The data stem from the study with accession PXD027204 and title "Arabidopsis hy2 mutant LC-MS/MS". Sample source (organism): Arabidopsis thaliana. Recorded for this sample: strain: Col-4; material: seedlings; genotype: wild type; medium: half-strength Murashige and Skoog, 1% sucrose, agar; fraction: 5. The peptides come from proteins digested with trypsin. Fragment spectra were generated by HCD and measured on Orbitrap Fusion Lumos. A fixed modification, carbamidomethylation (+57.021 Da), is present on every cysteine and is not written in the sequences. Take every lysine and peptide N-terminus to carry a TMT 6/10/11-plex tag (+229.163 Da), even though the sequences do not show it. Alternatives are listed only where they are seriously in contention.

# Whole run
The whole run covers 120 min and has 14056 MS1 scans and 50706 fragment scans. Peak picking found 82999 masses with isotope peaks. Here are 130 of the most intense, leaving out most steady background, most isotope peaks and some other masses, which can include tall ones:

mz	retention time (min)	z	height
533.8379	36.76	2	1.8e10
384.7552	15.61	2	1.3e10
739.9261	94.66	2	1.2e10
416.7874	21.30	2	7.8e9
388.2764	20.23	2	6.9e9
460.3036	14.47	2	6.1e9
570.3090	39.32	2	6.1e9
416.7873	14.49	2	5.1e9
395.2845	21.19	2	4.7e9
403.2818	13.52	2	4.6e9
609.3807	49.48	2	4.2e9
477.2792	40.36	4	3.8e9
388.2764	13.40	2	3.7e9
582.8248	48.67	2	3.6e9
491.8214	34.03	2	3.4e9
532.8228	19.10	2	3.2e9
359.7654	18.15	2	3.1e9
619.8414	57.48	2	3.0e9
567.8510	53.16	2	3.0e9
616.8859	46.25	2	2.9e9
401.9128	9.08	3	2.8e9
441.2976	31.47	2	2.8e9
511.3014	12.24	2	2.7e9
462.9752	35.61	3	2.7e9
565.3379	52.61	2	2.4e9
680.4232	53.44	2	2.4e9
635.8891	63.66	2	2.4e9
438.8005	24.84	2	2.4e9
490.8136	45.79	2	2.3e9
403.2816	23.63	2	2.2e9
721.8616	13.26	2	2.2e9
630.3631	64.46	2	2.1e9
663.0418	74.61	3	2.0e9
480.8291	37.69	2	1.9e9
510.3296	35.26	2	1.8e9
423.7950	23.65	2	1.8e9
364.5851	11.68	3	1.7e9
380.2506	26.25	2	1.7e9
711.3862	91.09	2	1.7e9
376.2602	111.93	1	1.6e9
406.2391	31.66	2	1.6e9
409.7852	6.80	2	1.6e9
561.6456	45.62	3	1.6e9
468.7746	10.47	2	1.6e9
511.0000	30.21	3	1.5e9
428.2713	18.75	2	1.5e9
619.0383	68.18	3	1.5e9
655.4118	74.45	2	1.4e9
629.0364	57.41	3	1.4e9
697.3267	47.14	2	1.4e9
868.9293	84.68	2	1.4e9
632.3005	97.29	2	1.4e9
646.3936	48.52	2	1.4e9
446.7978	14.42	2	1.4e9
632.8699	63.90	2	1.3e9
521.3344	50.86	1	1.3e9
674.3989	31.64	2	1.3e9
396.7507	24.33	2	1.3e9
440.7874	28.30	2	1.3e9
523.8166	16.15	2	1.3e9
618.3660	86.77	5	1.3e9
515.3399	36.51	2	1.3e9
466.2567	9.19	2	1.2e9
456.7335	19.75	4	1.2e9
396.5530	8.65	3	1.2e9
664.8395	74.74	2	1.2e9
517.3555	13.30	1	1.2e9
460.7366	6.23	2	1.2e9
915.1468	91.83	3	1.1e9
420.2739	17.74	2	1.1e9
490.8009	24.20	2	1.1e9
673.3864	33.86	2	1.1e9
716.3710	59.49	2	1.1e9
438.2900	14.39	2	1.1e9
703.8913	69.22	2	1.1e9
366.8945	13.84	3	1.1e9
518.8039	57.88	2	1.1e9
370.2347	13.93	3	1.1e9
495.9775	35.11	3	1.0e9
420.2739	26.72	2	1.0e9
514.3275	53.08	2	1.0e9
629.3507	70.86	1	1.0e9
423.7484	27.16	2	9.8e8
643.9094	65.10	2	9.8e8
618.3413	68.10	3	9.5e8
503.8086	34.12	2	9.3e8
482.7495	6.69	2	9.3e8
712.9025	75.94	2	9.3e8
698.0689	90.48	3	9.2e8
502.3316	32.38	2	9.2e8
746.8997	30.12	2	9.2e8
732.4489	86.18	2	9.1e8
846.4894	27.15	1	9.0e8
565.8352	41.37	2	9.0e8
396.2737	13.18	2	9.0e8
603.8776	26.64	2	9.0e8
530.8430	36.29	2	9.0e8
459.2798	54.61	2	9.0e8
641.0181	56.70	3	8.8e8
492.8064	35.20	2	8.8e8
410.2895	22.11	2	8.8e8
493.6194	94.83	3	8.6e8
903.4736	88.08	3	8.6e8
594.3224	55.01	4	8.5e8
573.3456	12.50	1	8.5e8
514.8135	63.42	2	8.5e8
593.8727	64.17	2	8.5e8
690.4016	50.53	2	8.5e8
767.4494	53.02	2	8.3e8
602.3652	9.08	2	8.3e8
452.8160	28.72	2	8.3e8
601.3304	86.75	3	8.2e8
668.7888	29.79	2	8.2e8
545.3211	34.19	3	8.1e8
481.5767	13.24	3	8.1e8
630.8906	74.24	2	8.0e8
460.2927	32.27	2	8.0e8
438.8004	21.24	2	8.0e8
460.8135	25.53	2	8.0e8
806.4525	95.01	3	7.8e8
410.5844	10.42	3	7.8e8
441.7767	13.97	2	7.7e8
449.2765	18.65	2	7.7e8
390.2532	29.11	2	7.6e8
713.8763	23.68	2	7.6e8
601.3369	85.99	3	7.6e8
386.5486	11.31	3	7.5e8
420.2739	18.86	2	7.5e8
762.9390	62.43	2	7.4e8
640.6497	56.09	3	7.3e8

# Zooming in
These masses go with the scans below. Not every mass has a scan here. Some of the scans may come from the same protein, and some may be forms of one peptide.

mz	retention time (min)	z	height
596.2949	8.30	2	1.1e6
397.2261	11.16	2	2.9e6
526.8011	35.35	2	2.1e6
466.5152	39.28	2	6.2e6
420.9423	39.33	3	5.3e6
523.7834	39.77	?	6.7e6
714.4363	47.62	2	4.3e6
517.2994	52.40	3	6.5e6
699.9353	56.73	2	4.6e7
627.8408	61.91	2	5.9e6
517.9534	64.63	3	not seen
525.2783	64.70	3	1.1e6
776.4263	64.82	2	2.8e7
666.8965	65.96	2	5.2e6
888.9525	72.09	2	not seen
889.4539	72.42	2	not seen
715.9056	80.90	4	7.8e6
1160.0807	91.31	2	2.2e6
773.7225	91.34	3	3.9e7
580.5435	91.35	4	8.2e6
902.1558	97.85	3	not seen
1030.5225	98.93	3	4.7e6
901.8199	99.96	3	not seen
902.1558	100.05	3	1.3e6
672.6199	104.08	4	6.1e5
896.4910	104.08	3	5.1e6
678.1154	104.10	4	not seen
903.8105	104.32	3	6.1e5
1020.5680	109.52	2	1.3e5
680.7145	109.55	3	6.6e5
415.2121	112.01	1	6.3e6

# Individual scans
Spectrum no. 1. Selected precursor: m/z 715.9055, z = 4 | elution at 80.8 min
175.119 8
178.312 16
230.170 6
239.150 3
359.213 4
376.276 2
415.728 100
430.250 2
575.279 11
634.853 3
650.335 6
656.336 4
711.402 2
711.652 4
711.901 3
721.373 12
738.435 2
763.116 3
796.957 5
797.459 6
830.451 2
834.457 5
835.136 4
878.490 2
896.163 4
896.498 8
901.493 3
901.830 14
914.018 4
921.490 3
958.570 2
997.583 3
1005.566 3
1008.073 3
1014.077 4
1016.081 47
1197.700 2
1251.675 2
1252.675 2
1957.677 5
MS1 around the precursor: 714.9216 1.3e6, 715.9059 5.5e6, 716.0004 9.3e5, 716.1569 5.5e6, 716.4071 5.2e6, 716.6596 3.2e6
Ion assignments: 415.728: y7^2+ | 1016.081: b15^2+ | 721.373: b5 | 575.279: y5 | 896.498: b21^3+ M+1 | 175.119: y1 | 230.170: whole tag | 650.335: b4 | 797.459: b11^2+ M+1 | 796.957: b11^2+ | 834.457: b6 | 896.163: b21^3+ | 711.652: precursor-NH3^4+ | 1014.077: y16^2+ | 914.018: y14^2+ | 359.213: b1 | 1005.566: y16-NH3^2+ | 634.853: y11^2+ | 921.490: b7 | 711.901: precursor-NH3^4+ M+1 | 958.570: b14^2+ | 830.451: y7 | 430.250: b2 | 711.402: precursor-H2O^4+
Top candidate: EAGYAISLSNKPLLDVRPSSER (very high, 99%)

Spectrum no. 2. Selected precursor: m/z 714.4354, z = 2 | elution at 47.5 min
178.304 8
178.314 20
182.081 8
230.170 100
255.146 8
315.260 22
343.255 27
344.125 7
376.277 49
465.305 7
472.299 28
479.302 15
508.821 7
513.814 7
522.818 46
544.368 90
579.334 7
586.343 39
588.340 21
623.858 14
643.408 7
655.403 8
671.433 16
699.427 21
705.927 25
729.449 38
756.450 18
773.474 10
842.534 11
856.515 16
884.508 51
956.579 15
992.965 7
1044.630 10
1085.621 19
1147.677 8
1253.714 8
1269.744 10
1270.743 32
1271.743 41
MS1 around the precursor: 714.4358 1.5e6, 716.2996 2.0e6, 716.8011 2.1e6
Ion assignments: 230.170: whole tag | 544.368: y3 | 884.508: b6 | 376.277: y1 | 586.343: b3 | 729.449: y5 | 472.299: b2 | 343.255: b1 | 705.927: precursor-NH3^2+ | 315.260: a1 | 699.427: b4 | 1085.621: y8 | 756.450: b5 | 856.515: a6 | 671.433: a4 | 956.579: y7 | 842.534: y6 | 655.403: y4-NH3
Top candidate: IENIGQPAK (very high, 99%)

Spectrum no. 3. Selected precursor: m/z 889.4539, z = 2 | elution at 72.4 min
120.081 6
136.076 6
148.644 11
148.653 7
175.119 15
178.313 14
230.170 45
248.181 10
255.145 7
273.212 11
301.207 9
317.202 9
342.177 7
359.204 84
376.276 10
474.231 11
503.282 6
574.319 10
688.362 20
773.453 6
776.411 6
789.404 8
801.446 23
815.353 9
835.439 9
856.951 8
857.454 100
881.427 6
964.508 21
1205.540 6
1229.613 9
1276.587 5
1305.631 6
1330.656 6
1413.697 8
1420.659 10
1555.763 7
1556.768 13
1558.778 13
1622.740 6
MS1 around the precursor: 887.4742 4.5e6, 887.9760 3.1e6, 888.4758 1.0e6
Ion assignments: 857.454: precursor-CH4SO^2+ M+1 | 230.170: whole tag | 175.119: y1 | 273.212: a1 | 301.207: b1 | 856.951: precursor-CH4SO^2+ | 255.145: y2-NH3 | 120.081: imm(F) | 136.076: imm(Y)
Top candidate: AM(ox)TGGYVGQTFFPR at M+1 (low, 60%)

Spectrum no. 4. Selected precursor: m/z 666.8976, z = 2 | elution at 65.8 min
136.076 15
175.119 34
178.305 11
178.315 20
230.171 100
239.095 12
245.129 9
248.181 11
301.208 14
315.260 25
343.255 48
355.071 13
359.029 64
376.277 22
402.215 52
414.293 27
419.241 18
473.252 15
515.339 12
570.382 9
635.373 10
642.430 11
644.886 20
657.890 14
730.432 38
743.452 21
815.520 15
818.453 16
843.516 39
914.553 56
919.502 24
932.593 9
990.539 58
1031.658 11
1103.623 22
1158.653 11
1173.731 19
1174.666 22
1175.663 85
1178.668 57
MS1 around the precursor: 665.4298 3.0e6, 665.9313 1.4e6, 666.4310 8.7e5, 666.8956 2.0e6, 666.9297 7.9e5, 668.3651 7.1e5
Ion assignments: 230.171: whole tag | 990.539: y10 | 914.553: b8 | 402.215: y3-NH3 | 343.255: b1 | 843.516: b7 | 730.432: b6 | 175.119: y1 | 414.293: b2 | 315.260: a1 | 919.502: y9 | 419.241: y3 | 818.453: y8 | 473.252: y4-NH3 | 815.520: a7 | 657.890: precursor-H2O^2+ | 515.339: b3 | 245.129: int PF
Top candidate: LATGTGIAPFR (very high, 99%)

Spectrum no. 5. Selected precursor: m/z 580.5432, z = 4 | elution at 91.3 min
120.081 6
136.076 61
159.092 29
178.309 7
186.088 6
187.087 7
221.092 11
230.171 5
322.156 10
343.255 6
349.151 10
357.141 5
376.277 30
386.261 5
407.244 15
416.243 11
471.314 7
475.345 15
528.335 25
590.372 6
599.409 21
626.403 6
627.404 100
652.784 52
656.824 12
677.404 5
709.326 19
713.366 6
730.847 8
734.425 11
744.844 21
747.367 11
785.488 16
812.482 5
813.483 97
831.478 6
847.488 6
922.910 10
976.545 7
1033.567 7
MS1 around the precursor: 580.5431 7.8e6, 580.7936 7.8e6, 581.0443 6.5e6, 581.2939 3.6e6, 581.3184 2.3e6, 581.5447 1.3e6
Ion assignments: 376.277: y1 | 475.345: y2 | 656.824: y10^2+ | 416.243: y6^2+ | 747.367: b5 | 734.425: y5 | 349.151: int SNF | 713.366: y11^2+ | 590.372: y3 | 120.081: imm(F) | 831.478: y6 | 230.171: whole tag | 677.404: y4 | 386.261: b2 | 357.141: int PGSD
Top candidate: GVCSNFLCDLAPGSDVK and a sodium ion in place of a proton (+21.982 Da), position not fixed by the fragments (high, 90%)

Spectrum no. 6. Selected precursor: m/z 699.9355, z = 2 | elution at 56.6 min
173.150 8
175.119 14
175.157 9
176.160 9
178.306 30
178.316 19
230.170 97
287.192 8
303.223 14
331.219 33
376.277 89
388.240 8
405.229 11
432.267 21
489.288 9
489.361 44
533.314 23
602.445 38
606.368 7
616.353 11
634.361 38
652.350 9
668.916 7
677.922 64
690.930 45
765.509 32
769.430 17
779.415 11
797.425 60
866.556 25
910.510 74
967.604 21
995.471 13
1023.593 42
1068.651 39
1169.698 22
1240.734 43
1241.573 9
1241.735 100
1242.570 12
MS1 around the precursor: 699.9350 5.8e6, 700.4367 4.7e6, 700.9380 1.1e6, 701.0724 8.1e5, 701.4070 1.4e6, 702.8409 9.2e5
Ion assignments: 230.170: whole tag | 376.277: y1 | 910.510: b6 | 797.425: b5 | 690.930: precursor-H2O^2+ | 489.361: y2 | 1023.593: b7 | 1068.651: y7 | 634.361: b4 | 602.445: y3 | 331.219: b1 | 765.509: y4 | 866.556: y5 | 533.314: b3 | 967.604: y6 | 432.267: b2 | 769.430: a5 | 303.223: a1 | 616.353: b4-H2O | 779.415: b5-H2O | 606.368: a4
Top candidate: TTTTYLIK (very high, 99%)

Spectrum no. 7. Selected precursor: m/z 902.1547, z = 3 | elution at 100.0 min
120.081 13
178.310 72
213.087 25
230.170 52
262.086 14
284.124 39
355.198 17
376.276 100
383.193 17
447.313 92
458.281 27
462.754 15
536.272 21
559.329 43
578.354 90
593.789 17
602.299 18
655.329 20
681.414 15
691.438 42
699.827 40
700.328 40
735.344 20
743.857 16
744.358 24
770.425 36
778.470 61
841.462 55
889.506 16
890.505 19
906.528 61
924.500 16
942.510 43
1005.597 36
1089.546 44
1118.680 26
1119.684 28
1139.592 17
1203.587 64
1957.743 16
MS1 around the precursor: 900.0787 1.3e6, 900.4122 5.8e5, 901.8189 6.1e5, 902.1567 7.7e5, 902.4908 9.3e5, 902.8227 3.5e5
Ion assignments: 376.276: y1 | 447.313: y2 | 578.354: y3 | 1203.587: b9 | 778.470: y5 | 906.528: y6 | 841.462: b6 | 230.170: whole tag | 1089.546: b8 | 942.510: b7 | 559.329: b3 | 691.438: y4 | 284.124: int PDA | 1005.597: y7 | 770.425: b5 | 1119.684: y8 M+1 | 458.281: b2 | 1118.680: y8 | 213.087: int PD | 890.505: y6-NH3 M+1 | 1139.592: b9-CH4SO | 383.193: int PDAV | 924.500: b7-H2O | 889.506: y6-NH3 | 262.086: int M(ox)N
Top candidate: LDTPNATM(ox)NPDAVLVQSLMAK at M+1 (very high, 99%)

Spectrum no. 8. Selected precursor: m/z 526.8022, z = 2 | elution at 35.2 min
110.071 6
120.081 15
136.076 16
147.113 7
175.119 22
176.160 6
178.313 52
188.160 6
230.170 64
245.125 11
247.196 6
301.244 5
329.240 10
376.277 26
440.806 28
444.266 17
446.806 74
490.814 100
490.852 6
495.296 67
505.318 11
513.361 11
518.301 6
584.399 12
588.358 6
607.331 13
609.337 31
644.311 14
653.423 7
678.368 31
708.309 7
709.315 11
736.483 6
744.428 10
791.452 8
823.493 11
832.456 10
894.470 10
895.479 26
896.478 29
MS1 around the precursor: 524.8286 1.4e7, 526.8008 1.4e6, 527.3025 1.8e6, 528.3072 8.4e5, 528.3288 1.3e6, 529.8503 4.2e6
Ion assignments: 230.170: whole tag | 678.368: b4 | 609.337: y5 | 175.119: y1 | 444.266: b2 | 136.076: imm(Y) | 607.331: b3 | 245.125: y2-NH3 | 329.240: b1 | 791.452: b5 | 301.244: a1
Top candidate: VDYAISR (very high, 99%)

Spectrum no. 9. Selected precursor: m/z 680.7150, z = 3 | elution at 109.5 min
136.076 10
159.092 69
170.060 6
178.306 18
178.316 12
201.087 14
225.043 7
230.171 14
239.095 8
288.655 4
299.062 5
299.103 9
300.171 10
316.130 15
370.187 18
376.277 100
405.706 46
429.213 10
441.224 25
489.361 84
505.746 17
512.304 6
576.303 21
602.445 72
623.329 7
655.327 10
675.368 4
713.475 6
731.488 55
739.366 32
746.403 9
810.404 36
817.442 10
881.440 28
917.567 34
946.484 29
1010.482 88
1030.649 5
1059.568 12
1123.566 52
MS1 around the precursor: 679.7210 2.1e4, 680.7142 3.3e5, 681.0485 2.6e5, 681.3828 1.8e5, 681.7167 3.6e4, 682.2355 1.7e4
Ion assignments: 376.277: y1 | 1010.482: b7 | 489.361: y2 | 602.445: y3 | 159.092: imm(W) | 731.488: y4 | 1123.566: b8 | 810.404: b5 | 917.567: y5 | 739.366: b4 | 946.484: b7-CH4SO | 881.440: b6 | 576.303: b3 | 316.130: int WE | 230.171: whole tag | 201.087: int AE | 1059.568: b8-CH4SO | 300.171: int LW | 817.442: b6-CH4SO | 429.213: int ELW | 136.076: imm(Y) | 746.403: b5-CH4SO | 713.475: y4-H2O | 512.304: b3-CH4SO | 1030.649: y6 | 675.368: b4-CH4SO
Top candidate: M(ox)AQYAAELWELLK (very high, 99%)

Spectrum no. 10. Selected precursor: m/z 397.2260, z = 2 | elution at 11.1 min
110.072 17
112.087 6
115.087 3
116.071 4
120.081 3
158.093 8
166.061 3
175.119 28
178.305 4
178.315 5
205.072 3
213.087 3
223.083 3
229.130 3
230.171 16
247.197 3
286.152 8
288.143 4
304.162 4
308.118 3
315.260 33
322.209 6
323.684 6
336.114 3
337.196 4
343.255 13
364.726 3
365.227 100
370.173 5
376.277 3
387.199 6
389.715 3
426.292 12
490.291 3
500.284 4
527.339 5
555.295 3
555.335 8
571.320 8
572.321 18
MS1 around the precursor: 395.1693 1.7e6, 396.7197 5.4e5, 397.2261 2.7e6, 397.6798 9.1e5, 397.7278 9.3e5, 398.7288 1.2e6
Ion assignments: none made
Top candidate: no peptide assigned

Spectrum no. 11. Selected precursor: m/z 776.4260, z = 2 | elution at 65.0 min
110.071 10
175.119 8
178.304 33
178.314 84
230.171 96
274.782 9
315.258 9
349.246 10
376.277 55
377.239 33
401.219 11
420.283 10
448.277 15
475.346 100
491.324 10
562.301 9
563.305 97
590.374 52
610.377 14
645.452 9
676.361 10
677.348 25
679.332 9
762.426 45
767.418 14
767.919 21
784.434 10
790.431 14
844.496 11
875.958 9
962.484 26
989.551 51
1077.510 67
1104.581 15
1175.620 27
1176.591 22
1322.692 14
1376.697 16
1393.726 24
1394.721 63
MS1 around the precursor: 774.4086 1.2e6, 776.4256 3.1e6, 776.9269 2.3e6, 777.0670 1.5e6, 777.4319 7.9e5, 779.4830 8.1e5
Ion assignments: 475.346: y2 | 563.305: b3 | 230.171: whole tag | 1077.510: b8 | 376.277: y1 | 590.374: y3 | 989.551: y7 | 762.426: y5 | 377.239: b1 | 1175.620: y9 | 962.484: b7 | 677.348: b4 | 767.919: precursor-NH3^2+ | 448.277: b2 | 1104.581: y8 | 790.431: b5 | 767.418: precursor-H2O^2+ | 349.246: a1 | 420.283: a2
Top candidate: FADNLGDDVK (very high, 99%)

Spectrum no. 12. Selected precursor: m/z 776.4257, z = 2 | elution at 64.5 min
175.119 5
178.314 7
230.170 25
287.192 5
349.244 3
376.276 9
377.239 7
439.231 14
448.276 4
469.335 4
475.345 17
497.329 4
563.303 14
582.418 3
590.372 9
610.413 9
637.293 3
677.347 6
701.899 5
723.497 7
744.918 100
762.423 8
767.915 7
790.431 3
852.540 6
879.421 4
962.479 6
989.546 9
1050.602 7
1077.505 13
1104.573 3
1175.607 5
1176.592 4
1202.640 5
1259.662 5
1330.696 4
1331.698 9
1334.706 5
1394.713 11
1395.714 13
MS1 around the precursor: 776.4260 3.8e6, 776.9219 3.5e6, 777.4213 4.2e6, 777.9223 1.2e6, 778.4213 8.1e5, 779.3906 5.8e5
Same precursor as scan 11. Recurring here: that scan's b8, y1, y2, y3, y5, y7, y8 and y9.
Ion assignments: 230.170: whole tag | 475.345: y2 | 563.303: b3 | 1077.505: b8 | 989.546: y7 | 590.372: y3 | 376.276: y1 | 762.423: y5 | 377.239: b1 | 767.915: precursor-NH3^2+ | 677.347: b4 | 962.479: b7 | 1175.607: y9 | 448.276: b2 | 790.431: b5 | 349.244: a1 | 1104.573: y8
Top candidate: FADNLGDDVK (very high, 99%)
Apparently also in the isolation window: GPIILEM(ox)DTYR [z=2] - 175.119: y1 | 439.231: y3 | 497.329: b3 | 610.413: b4 | 723.497: b5 | 852.540: b6

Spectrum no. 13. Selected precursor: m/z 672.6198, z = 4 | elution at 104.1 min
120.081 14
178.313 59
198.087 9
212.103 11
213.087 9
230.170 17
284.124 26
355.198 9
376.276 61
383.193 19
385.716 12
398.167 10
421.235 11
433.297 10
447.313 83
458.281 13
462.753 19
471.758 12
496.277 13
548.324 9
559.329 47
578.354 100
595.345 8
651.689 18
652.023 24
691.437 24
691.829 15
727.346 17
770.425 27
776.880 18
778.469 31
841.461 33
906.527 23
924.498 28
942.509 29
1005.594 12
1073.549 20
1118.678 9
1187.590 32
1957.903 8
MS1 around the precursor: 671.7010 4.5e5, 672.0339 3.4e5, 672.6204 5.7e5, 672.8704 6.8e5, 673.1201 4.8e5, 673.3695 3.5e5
Ion assignments: 578.354: y3 | 447.313: y2 | 376.276: y1 | 559.329: b3 | 841.461: b6 | 1187.590: b9 | 778.469: y5 | 942.509: b7 | 924.498: b7-H2O | 770.425: b5 | 284.124: int PDA | 691.437: y4 | 906.527: y6 | 1073.549: b8 | 383.193: int PDAV | 230.170: whole tag | 496.277: int PDAVL | 458.281: b2 | 1005.594: y7 | 212.103: int PN | 398.167: int NPDA | 213.087: int PD | 1118.678: y8 | 595.345: int PDAVLV
Top candidate: LDTPNATMNPDAVLVQSLMAK (very high, 99%)

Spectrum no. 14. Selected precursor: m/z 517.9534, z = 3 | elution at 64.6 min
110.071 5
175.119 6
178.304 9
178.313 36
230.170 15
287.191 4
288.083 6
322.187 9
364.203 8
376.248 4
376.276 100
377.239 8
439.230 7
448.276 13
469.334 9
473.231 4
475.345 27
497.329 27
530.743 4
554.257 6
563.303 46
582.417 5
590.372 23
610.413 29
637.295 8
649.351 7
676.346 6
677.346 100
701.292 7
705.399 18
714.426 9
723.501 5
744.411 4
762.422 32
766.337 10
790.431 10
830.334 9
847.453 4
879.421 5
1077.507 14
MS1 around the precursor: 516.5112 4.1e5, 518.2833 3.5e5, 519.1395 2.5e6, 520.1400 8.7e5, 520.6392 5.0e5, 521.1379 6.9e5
The same neutral mass as scan 11, at another charge and at about the same time. The peaks in common include that scan's b3, b4, b5, b8, y1, y2, y3 and y5.
Ion assignments: 677.346: b4 | 376.276: y1 | 563.303: b3 | 762.422: y5 | 475.345: y2 | 590.372: y3 | 705.399: y4 | 230.170: whole tag | 1077.507: b8 | 448.276: b2 | 790.431: b5 | 377.239: b1 | 649.351: a4 | 288.083: int GDD | 847.453: b6 | 744.411: y5-H2O
Top candidate: FADNLGDDVK (very high, 99%)

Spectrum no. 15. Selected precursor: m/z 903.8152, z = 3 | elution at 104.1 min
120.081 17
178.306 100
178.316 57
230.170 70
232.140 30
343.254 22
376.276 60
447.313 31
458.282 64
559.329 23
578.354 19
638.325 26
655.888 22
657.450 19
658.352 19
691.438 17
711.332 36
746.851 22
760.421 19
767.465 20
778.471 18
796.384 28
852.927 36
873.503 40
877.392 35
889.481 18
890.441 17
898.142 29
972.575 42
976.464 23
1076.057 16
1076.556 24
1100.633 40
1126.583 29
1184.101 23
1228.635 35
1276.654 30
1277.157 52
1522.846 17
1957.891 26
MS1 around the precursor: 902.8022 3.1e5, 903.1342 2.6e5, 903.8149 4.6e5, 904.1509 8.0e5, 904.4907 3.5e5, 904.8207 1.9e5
Ion assignments: 230.170: whole tag | 458.282: b2 | 376.276: y1 | 447.313: y2 | 1126.583: y19^2+ | 898.142: precursor-NH3^3+ | 1076.556: y18^2+ M+1 | 559.329: b3 | 1184.101: y20^2+ | 343.254: b1 | 578.354: y3 | 778.471: y5 | 691.438: y4 | 1522.846: y12 | 1076.057: y18^2+
Top candidate: LDTPNATMNPDAVLVQSLMAK and a sodium ion in place of a proton (+21.982 Da), position not fixed by the fragments (low, 40%)

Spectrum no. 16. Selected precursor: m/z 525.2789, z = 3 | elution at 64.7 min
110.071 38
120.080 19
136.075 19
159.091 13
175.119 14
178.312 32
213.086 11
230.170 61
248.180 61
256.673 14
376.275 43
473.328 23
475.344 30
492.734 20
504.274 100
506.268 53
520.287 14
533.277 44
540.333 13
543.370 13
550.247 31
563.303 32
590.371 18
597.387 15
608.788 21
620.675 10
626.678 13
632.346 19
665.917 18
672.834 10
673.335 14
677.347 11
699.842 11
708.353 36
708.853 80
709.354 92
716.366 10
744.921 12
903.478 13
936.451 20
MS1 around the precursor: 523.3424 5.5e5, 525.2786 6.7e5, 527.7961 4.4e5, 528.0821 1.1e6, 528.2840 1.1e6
Compared with scan 14, the neutral mass is about 21.98 Da heavier. The peaks in common include that scan's b3, b4, y1, y2 and y3.
Ion assignments: 230.170: whole tag | 506.268: y7^2+ | 376.275: y1 | 563.303: b3 | 475.344: y2 | 120.080: imm(F) | 590.371: y3 | 677.347: b4
Top candidate: FADNLGDDVK and a sodium ion in place of a proton (+21.982 Da), position not fixed by the fragments (high, 90%)

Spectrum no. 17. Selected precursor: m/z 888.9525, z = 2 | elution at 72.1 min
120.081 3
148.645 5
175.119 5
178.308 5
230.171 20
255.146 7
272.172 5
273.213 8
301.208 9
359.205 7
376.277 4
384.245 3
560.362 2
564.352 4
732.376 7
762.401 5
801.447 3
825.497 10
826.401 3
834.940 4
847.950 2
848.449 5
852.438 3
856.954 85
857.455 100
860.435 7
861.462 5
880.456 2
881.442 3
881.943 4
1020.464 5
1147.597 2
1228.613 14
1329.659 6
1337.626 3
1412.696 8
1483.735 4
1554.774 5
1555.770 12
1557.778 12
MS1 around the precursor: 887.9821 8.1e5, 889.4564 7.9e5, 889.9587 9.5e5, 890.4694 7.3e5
Ion assignments: 857.455: precursor-CH4SO^2+ M+1 | 856.954: precursor-CH4SO^2+ | 230.171: whole tag | 1228.613: y11 | 301.208: b1 | 273.213: a1 | 1412.696: y13-CH4SO | 255.146: y2-NH3 | 1329.659: y12 | 861.462: b7-CH4SO | 762.401: b6-CH4SO | 175.119: y1 | 272.172: y2 | 826.401: b6 | 852.438: y7 | 384.245: b2-CH4SO | 120.081: imm(F) | 1147.597: b10-CH4SO
Top candidate: AM(ox)TGGYVGQTFFPR (very high, 99%)

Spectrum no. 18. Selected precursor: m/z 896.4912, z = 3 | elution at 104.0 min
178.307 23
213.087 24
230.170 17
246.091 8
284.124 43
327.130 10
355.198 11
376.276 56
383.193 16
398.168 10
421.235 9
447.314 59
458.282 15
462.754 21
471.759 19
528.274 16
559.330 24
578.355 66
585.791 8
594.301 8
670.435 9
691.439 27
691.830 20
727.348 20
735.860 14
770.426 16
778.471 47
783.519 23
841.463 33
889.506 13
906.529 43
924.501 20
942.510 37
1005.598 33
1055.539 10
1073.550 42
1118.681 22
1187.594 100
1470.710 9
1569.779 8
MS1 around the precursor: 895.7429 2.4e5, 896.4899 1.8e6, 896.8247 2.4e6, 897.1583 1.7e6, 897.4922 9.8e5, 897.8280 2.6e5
Same neutral mass as scan 13, at another charge and at about the same time. Recurring here: scan 13's y1, y2, y3, y4, y5, y6, y7 and y8.
Ion assignments: 1187.594: b9 | 578.355: y3 | 447.314: y2 | 376.276: y1 | 778.471: y5 | 284.124: int PDA | 906.529: y6 | 1073.550: b8 | 942.510: b7 | 1005.598: y7 | 841.463: b6 | 691.439: y4 | 213.087: int PD | 559.330: b3 | 1118.681: y8 | 924.501: b7-H2O | 230.170: whole tag | 383.193: int PDAV | 770.426: b5 | 458.282: b2 | 889.506: y6-NH3 | 327.130: int NPD | 398.168: int NPDA | 1055.539: b8-H2O | 1470.710: b12 | 246.091: int MN | 1569.779: b13
Top candidate: LDTPNATMNPDAVLVQSLMAK (very high, 99%)

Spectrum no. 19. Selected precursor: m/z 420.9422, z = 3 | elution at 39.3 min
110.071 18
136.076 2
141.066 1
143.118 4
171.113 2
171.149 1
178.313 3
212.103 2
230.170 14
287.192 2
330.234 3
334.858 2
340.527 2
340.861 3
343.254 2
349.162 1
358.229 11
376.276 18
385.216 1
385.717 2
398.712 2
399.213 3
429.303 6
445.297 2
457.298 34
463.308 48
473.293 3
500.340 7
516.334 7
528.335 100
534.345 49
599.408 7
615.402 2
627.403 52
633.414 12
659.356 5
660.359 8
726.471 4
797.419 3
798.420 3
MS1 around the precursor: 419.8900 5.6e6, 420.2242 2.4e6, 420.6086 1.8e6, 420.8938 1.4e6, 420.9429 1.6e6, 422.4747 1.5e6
Ion assignments: 528.335: b4 | 627.403: b5 | 534.345: y3 | 463.308: y2 | 457.298: b3 | 376.276: y1 | 230.170: whole tag | 633.414: y4 | 358.229: b2 | 599.408: a5 | 500.340: a4 | 516.334: y3-H2O | 429.303: a3 | 143.118: int AV-CO | 726.471: b6 | 330.234: a2 | 445.297: y2-H2O | 171.113: int AV | 287.192: b1 | 615.402: y4-H2O
Top candidate: GAVAVVASK at M+1 (very high, 99%)

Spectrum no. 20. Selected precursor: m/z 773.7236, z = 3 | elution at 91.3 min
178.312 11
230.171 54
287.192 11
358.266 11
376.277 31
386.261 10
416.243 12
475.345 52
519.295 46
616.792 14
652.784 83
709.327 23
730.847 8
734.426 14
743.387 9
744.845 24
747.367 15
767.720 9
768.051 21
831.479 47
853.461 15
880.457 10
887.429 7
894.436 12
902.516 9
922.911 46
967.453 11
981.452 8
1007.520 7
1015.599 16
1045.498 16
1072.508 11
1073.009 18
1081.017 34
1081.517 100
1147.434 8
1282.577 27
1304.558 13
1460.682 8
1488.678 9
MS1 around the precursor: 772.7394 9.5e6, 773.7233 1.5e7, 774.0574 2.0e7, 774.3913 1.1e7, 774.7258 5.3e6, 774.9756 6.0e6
Same neutral mass as scan 5, in a different charge state and at about the same time. The peaks in common include scan 5's b2, b5, y1, y2, y5, y6 and y6^2+.
Ion assignments: 230.171: whole tag | 475.345: y2 | 831.479: y6 | 376.277: y1 | 768.051: precursor-NH3^3+ | 1015.599: y8 | 747.367: b5 | 734.426: y5 | 1304.558: b9 | 894.436: b6 | 416.243: y6^2+ | 287.192: b1 | 967.453: y15^2+ | 358.266: a2 | 386.261: b2 | 1488.678: b11 | 767.720: precursor-H2O^3+ | 902.516: y7 | 1460.682: a11 | 1007.520: b7
Top candidate: GVCSNFLCDLAPGSDVK and a sodium ion in place of a proton (+21.982 Da), position not fixed by the fragments (high, 90%)

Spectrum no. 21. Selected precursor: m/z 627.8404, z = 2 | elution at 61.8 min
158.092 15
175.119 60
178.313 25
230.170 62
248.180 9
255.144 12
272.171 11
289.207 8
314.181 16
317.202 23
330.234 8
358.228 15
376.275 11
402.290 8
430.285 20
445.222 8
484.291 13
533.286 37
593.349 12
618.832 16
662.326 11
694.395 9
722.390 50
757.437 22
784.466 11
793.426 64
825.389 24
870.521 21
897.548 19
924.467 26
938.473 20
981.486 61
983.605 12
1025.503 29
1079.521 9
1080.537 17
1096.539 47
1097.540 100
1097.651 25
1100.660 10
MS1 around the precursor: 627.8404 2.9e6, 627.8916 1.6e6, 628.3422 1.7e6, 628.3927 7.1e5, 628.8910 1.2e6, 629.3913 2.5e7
Ion assignments: 793.426: b5 | 230.170: whole tag | 981.486: b7 | 175.119: y1 | 722.390: b4 | 533.286: y5 | 924.467: b6 | 825.389: y7 | 317.202: b1 | 430.285: b2 | 938.473: y8 | 314.181: y3-NH3 | 618.832: precursor-H2O^2+ | 158.092: y1-NH3 | 593.349: b3 | 662.326: y6 | 694.395: a4 | 445.222: y4-NH3 | 402.290: a2 | 289.207: a1
Top candidate: SLYEAMGVR (very high, 99%)
Apparently also in the isolation window: QLASQLIPR [z=2] - 272.171: y2 | 757.437: b5 | 784.466: y7 | 870.521: b6 | 897.548: y8 | 983.605: b7

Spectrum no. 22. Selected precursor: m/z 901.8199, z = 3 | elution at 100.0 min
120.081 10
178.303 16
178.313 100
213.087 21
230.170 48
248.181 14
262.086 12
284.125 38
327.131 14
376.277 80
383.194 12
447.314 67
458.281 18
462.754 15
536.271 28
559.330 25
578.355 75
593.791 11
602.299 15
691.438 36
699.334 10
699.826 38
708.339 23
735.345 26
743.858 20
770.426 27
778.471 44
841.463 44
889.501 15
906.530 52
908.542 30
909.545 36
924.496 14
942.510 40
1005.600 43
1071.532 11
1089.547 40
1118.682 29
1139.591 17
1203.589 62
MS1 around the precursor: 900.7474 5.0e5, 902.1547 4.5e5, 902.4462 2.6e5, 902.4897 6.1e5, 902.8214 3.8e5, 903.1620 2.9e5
Compared with scan 18, the neutral mass is about 15.99 Da heavier. Shared peaks include that scan's y1, y2, y3, y4, y5, y6, y7 and y8. Moved by the same mass: scan 18's b8 to 1089.547, b9 to 1203.589.
Ion assignments: 376.277: y1 | 578.355: y3 | 447.314: y2 | 1203.589: b9 | 906.530: y6 | 230.170: whole tag | 841.463: b6 | 778.471: y5 | 1005.600: y7 | 942.510: b7 | 1089.547: b8 | 284.125: int PDA | 691.438: y4 | 1118.682: y8 | 770.426: b5 | 559.330: b3 | 213.087: int PD | 458.281: b2 | 1139.591: b9-CH4SO | 889.501: y6-NH3 | 924.496: b7-H2O | 327.131: int NPD | 383.194: int PDAV | 262.086: int M(ox)N | 1071.532: b8-H2O
Top candidate: LDTPNATM(ox)NPDAVLVQSLMAK (very high, 99%)

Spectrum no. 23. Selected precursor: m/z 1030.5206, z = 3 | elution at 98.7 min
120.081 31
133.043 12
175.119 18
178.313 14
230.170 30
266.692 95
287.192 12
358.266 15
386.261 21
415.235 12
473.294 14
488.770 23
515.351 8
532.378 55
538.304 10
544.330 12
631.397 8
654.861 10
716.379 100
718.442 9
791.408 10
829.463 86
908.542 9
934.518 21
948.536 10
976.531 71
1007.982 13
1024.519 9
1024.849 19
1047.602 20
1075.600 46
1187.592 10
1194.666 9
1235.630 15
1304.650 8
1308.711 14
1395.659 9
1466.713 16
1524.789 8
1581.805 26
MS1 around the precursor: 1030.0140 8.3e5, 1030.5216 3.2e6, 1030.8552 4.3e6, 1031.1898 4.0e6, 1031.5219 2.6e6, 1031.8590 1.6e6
Ion assignments: 716.379: b6 | 266.692: y2^2+ | 829.463: b7 | 976.531: b8 | 532.378: y2 | 1075.600: b9 | 120.081: imm(F) | 230.170: whole tag | 1581.805: y12 | 934.518: y6 | 386.261: b2 | 1047.602: y7 | 1024.849: precursor-NH3^3+ | 175.119: y1 | 358.266: a2 | 1235.630: b10 | 1308.711: y9 | 473.294: b3 | 1007.982: y15^2+ | 287.192: b1 | 544.330: b4 | 133.043: imm(C(cam)) | 1187.592: y18^2+ | 948.536: a8 | 654.861: y9^2+ | 791.408: y12^2+ | 1024.519: precursor-H2O^3+ | 1194.666: y8 | 718.442: y4 | 1395.659: b11 | 515.351: y2-NH3 | 1524.789: y11
Top candidate: GVSAGDLFVCCLGSENFLSEADKR (very high, 99%)

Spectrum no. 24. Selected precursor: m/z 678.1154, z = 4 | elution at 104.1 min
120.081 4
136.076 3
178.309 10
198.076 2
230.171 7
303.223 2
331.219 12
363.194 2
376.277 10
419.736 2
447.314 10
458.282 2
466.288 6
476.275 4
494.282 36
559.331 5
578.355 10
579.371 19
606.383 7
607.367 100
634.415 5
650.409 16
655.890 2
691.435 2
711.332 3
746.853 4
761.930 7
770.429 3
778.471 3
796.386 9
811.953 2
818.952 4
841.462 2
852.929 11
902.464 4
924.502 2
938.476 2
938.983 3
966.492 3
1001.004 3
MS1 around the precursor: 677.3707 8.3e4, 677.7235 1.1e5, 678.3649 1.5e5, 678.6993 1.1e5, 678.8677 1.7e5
Against scan 18, this peptide measures about 21.98 Da heavier. The peaks in common include scan 18's b3, b5, b6, y1, y2, y3, y4 and y5.
Ion assignments: 447.314: y2 | 376.277: y1 | 578.355: y3 | 761.930: y12^2+ | 230.171: whole tag | 559.331: b3 | 818.952: y13^2+ | 778.471: y5 | 770.429: b5 | 841.462: b6 | 691.435: y4 | 924.502: b7-H2O | 458.282: b2
Top candidate: LDTPNATMNPDAVLVQSLMAK and a sodium ion in place of a proton (+21.982 Da), position not fixed by the fragments (high, 90%)

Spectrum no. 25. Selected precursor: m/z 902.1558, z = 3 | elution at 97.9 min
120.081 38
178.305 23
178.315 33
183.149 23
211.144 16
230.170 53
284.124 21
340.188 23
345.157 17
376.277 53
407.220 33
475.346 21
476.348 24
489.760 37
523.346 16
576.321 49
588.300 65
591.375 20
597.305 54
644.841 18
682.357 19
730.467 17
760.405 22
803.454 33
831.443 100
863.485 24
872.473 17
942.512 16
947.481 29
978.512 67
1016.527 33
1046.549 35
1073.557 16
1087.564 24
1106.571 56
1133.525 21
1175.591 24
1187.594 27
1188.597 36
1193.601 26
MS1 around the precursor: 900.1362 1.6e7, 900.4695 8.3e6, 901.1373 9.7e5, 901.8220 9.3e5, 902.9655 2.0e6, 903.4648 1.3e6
Ion assignments: 230.170: whole tag | 376.277: y1 | 1188.597: b9 M+1 | 1187.594: b9 | 730.467: y5-CH4SO | 872.473: y14-H2O^2+ | 942.512: b7 | 1073.557: b8
Top candidate: LDTPNATMNPDAVLVQSLM(ox)AK at M+1 (low, 45%); or YPQIGSSSGSSSRTRHHTTAK at M+1 (very low, 5%)
More than one sequence is compatible with the scan.

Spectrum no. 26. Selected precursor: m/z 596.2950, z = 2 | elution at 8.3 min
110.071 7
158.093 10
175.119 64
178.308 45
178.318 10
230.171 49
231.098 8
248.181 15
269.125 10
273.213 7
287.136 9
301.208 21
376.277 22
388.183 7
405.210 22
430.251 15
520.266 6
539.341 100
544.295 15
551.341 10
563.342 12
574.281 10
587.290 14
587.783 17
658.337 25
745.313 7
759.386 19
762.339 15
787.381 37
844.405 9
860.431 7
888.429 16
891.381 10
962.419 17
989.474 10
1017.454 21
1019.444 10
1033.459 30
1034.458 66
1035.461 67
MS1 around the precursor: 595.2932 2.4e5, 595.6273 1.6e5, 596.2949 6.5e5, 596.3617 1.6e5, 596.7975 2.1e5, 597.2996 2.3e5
Ion assignments: 175.119: y1 | 230.171: whole tag | 787.381: b5 | 658.337: b4 | 405.210: y3 | 301.208: b1 | 759.386: a5 | 587.783: precursor-NH3^2+ | 888.429: b6 | 430.251: b2 | 544.295: b3 | 762.339: y6 | 587.290: precursor-H2O^2+ | 891.381: y7 | 158.093: y1-NH3 | 287.136: y2-NH3 | 745.313: y6-NH3 | 273.213: a1 | 388.183: y3-NH3 | 860.431: a6
Top candidate: AENNETER (very high, 99%)

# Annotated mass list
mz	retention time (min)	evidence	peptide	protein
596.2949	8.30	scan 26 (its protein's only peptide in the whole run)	AENNETER	ndhS (rests on one peptide)
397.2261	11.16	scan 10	unknown	-
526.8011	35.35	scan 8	VDYAISR	LFNR2
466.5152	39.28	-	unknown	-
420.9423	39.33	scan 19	GAVAVVASK at M+1	MURE
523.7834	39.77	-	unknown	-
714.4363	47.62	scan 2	IENIGQPAK	PPD4
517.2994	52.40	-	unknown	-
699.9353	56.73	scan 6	TTTTYLIK	MURE
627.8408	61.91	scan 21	SLYEAMGVR	MURE
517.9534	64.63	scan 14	FADNLGDDVK	PPD4
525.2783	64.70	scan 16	FADNLGDDVK with a sodium ion in place of a proton (+21.982 Da) (unlocalised)	PPD4
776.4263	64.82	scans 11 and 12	FADNLGDDVK	PPD4
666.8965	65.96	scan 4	LATGTGIAPFR	LFNR2
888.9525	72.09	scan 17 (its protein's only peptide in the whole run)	AM(ox)TGGYVGQTFFPR	RCE1 (rests on one peptide)
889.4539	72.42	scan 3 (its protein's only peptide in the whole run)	AM(ox)TGGYVGQTFFPR at M+1 (uncertain)	RCE1, if the peptide is right (rests on one peptide)
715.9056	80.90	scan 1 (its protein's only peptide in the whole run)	EAGYAISLSNKPLLDVRPSSER	STR11 (rests on one peptide)
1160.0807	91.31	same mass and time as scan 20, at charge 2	GVCSNFLCDLAPGSDVK with a sodium ion in place of a proton (+21.982 Da); the site is not settled	LFNR2
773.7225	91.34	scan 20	GVCSNFLCDLAPGSDVK with a sodium ion in place of a proton (+21.982 Da) (unlocalised)	LFNR2
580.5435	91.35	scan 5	GVCSNFLCDLAPGSDVK with a sodium ion in place of a proton (+21.982 Da); the site is not settled	LFNR2
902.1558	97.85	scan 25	LDTPNATMNPDAVLVQSLM(ox)AK at M+1 (only a guess)	MURE, if the peptide is right
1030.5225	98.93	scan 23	GVSAGDLFVCCLGSENFLSEADKR	MURE
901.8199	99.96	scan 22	LDTPNATM(ox)NPDAVLVQSLMAK	MURE
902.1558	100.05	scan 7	LDTPNATM(ox)NPDAVLVQSLMAK at M+1	MURE
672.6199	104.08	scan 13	LDTPNATMNPDAVLVQSLMAK	MURE
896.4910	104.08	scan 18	LDTPNATMNPDAVLVQSLMAK	MURE
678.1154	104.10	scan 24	LDTPNATMNPDAVLVQSLMAK with a sodium ion in place of a proton (+21.982 Da); the site is not settled	MURE
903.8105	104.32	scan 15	LDTPNATMNPDAVLVQSLMAK and a sodium ion in place of a proton (+21.982 Da), position not fixed by the fragments (only a guess)	MURE, if the peptide is right
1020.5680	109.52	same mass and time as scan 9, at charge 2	M(ox)AQYAAELWELLK	LFNR2
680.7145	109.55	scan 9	M(ox)AQYAAELWELLK	LFNR2
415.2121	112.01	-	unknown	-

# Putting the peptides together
- Scans 2, 11, 12, 14 and 16: 2 peptides of PsbP domain-containing protein 4, chloroplastic (PPD4, O49292). These scans cover residues 161-179 of its 260 residues.
- Scans 4, 5, 8, 9 and 20: 4 peptides of Ferredoxin--NADP reductase, leaf isozyme 2, chloroplastic (LFNR2, Q8W493). These scans cover residues 185-201, 223-233, 284-290 and 306-318 of its 369 residues.
- Scans 6, 7, 13, 18, 19, 21, 22, 23 and 24: 5 peptides of UDP-N-acetylmuramoyl-L-alanyl-D-glutamate--2,6-diaminopimelate ligase MurE homolog, chloroplastic (MURE, F4I3P9). These scans cover residues 274-306, 356-372 and 389-409 of its 772 residues. Scans 15 and 25 may belong here too.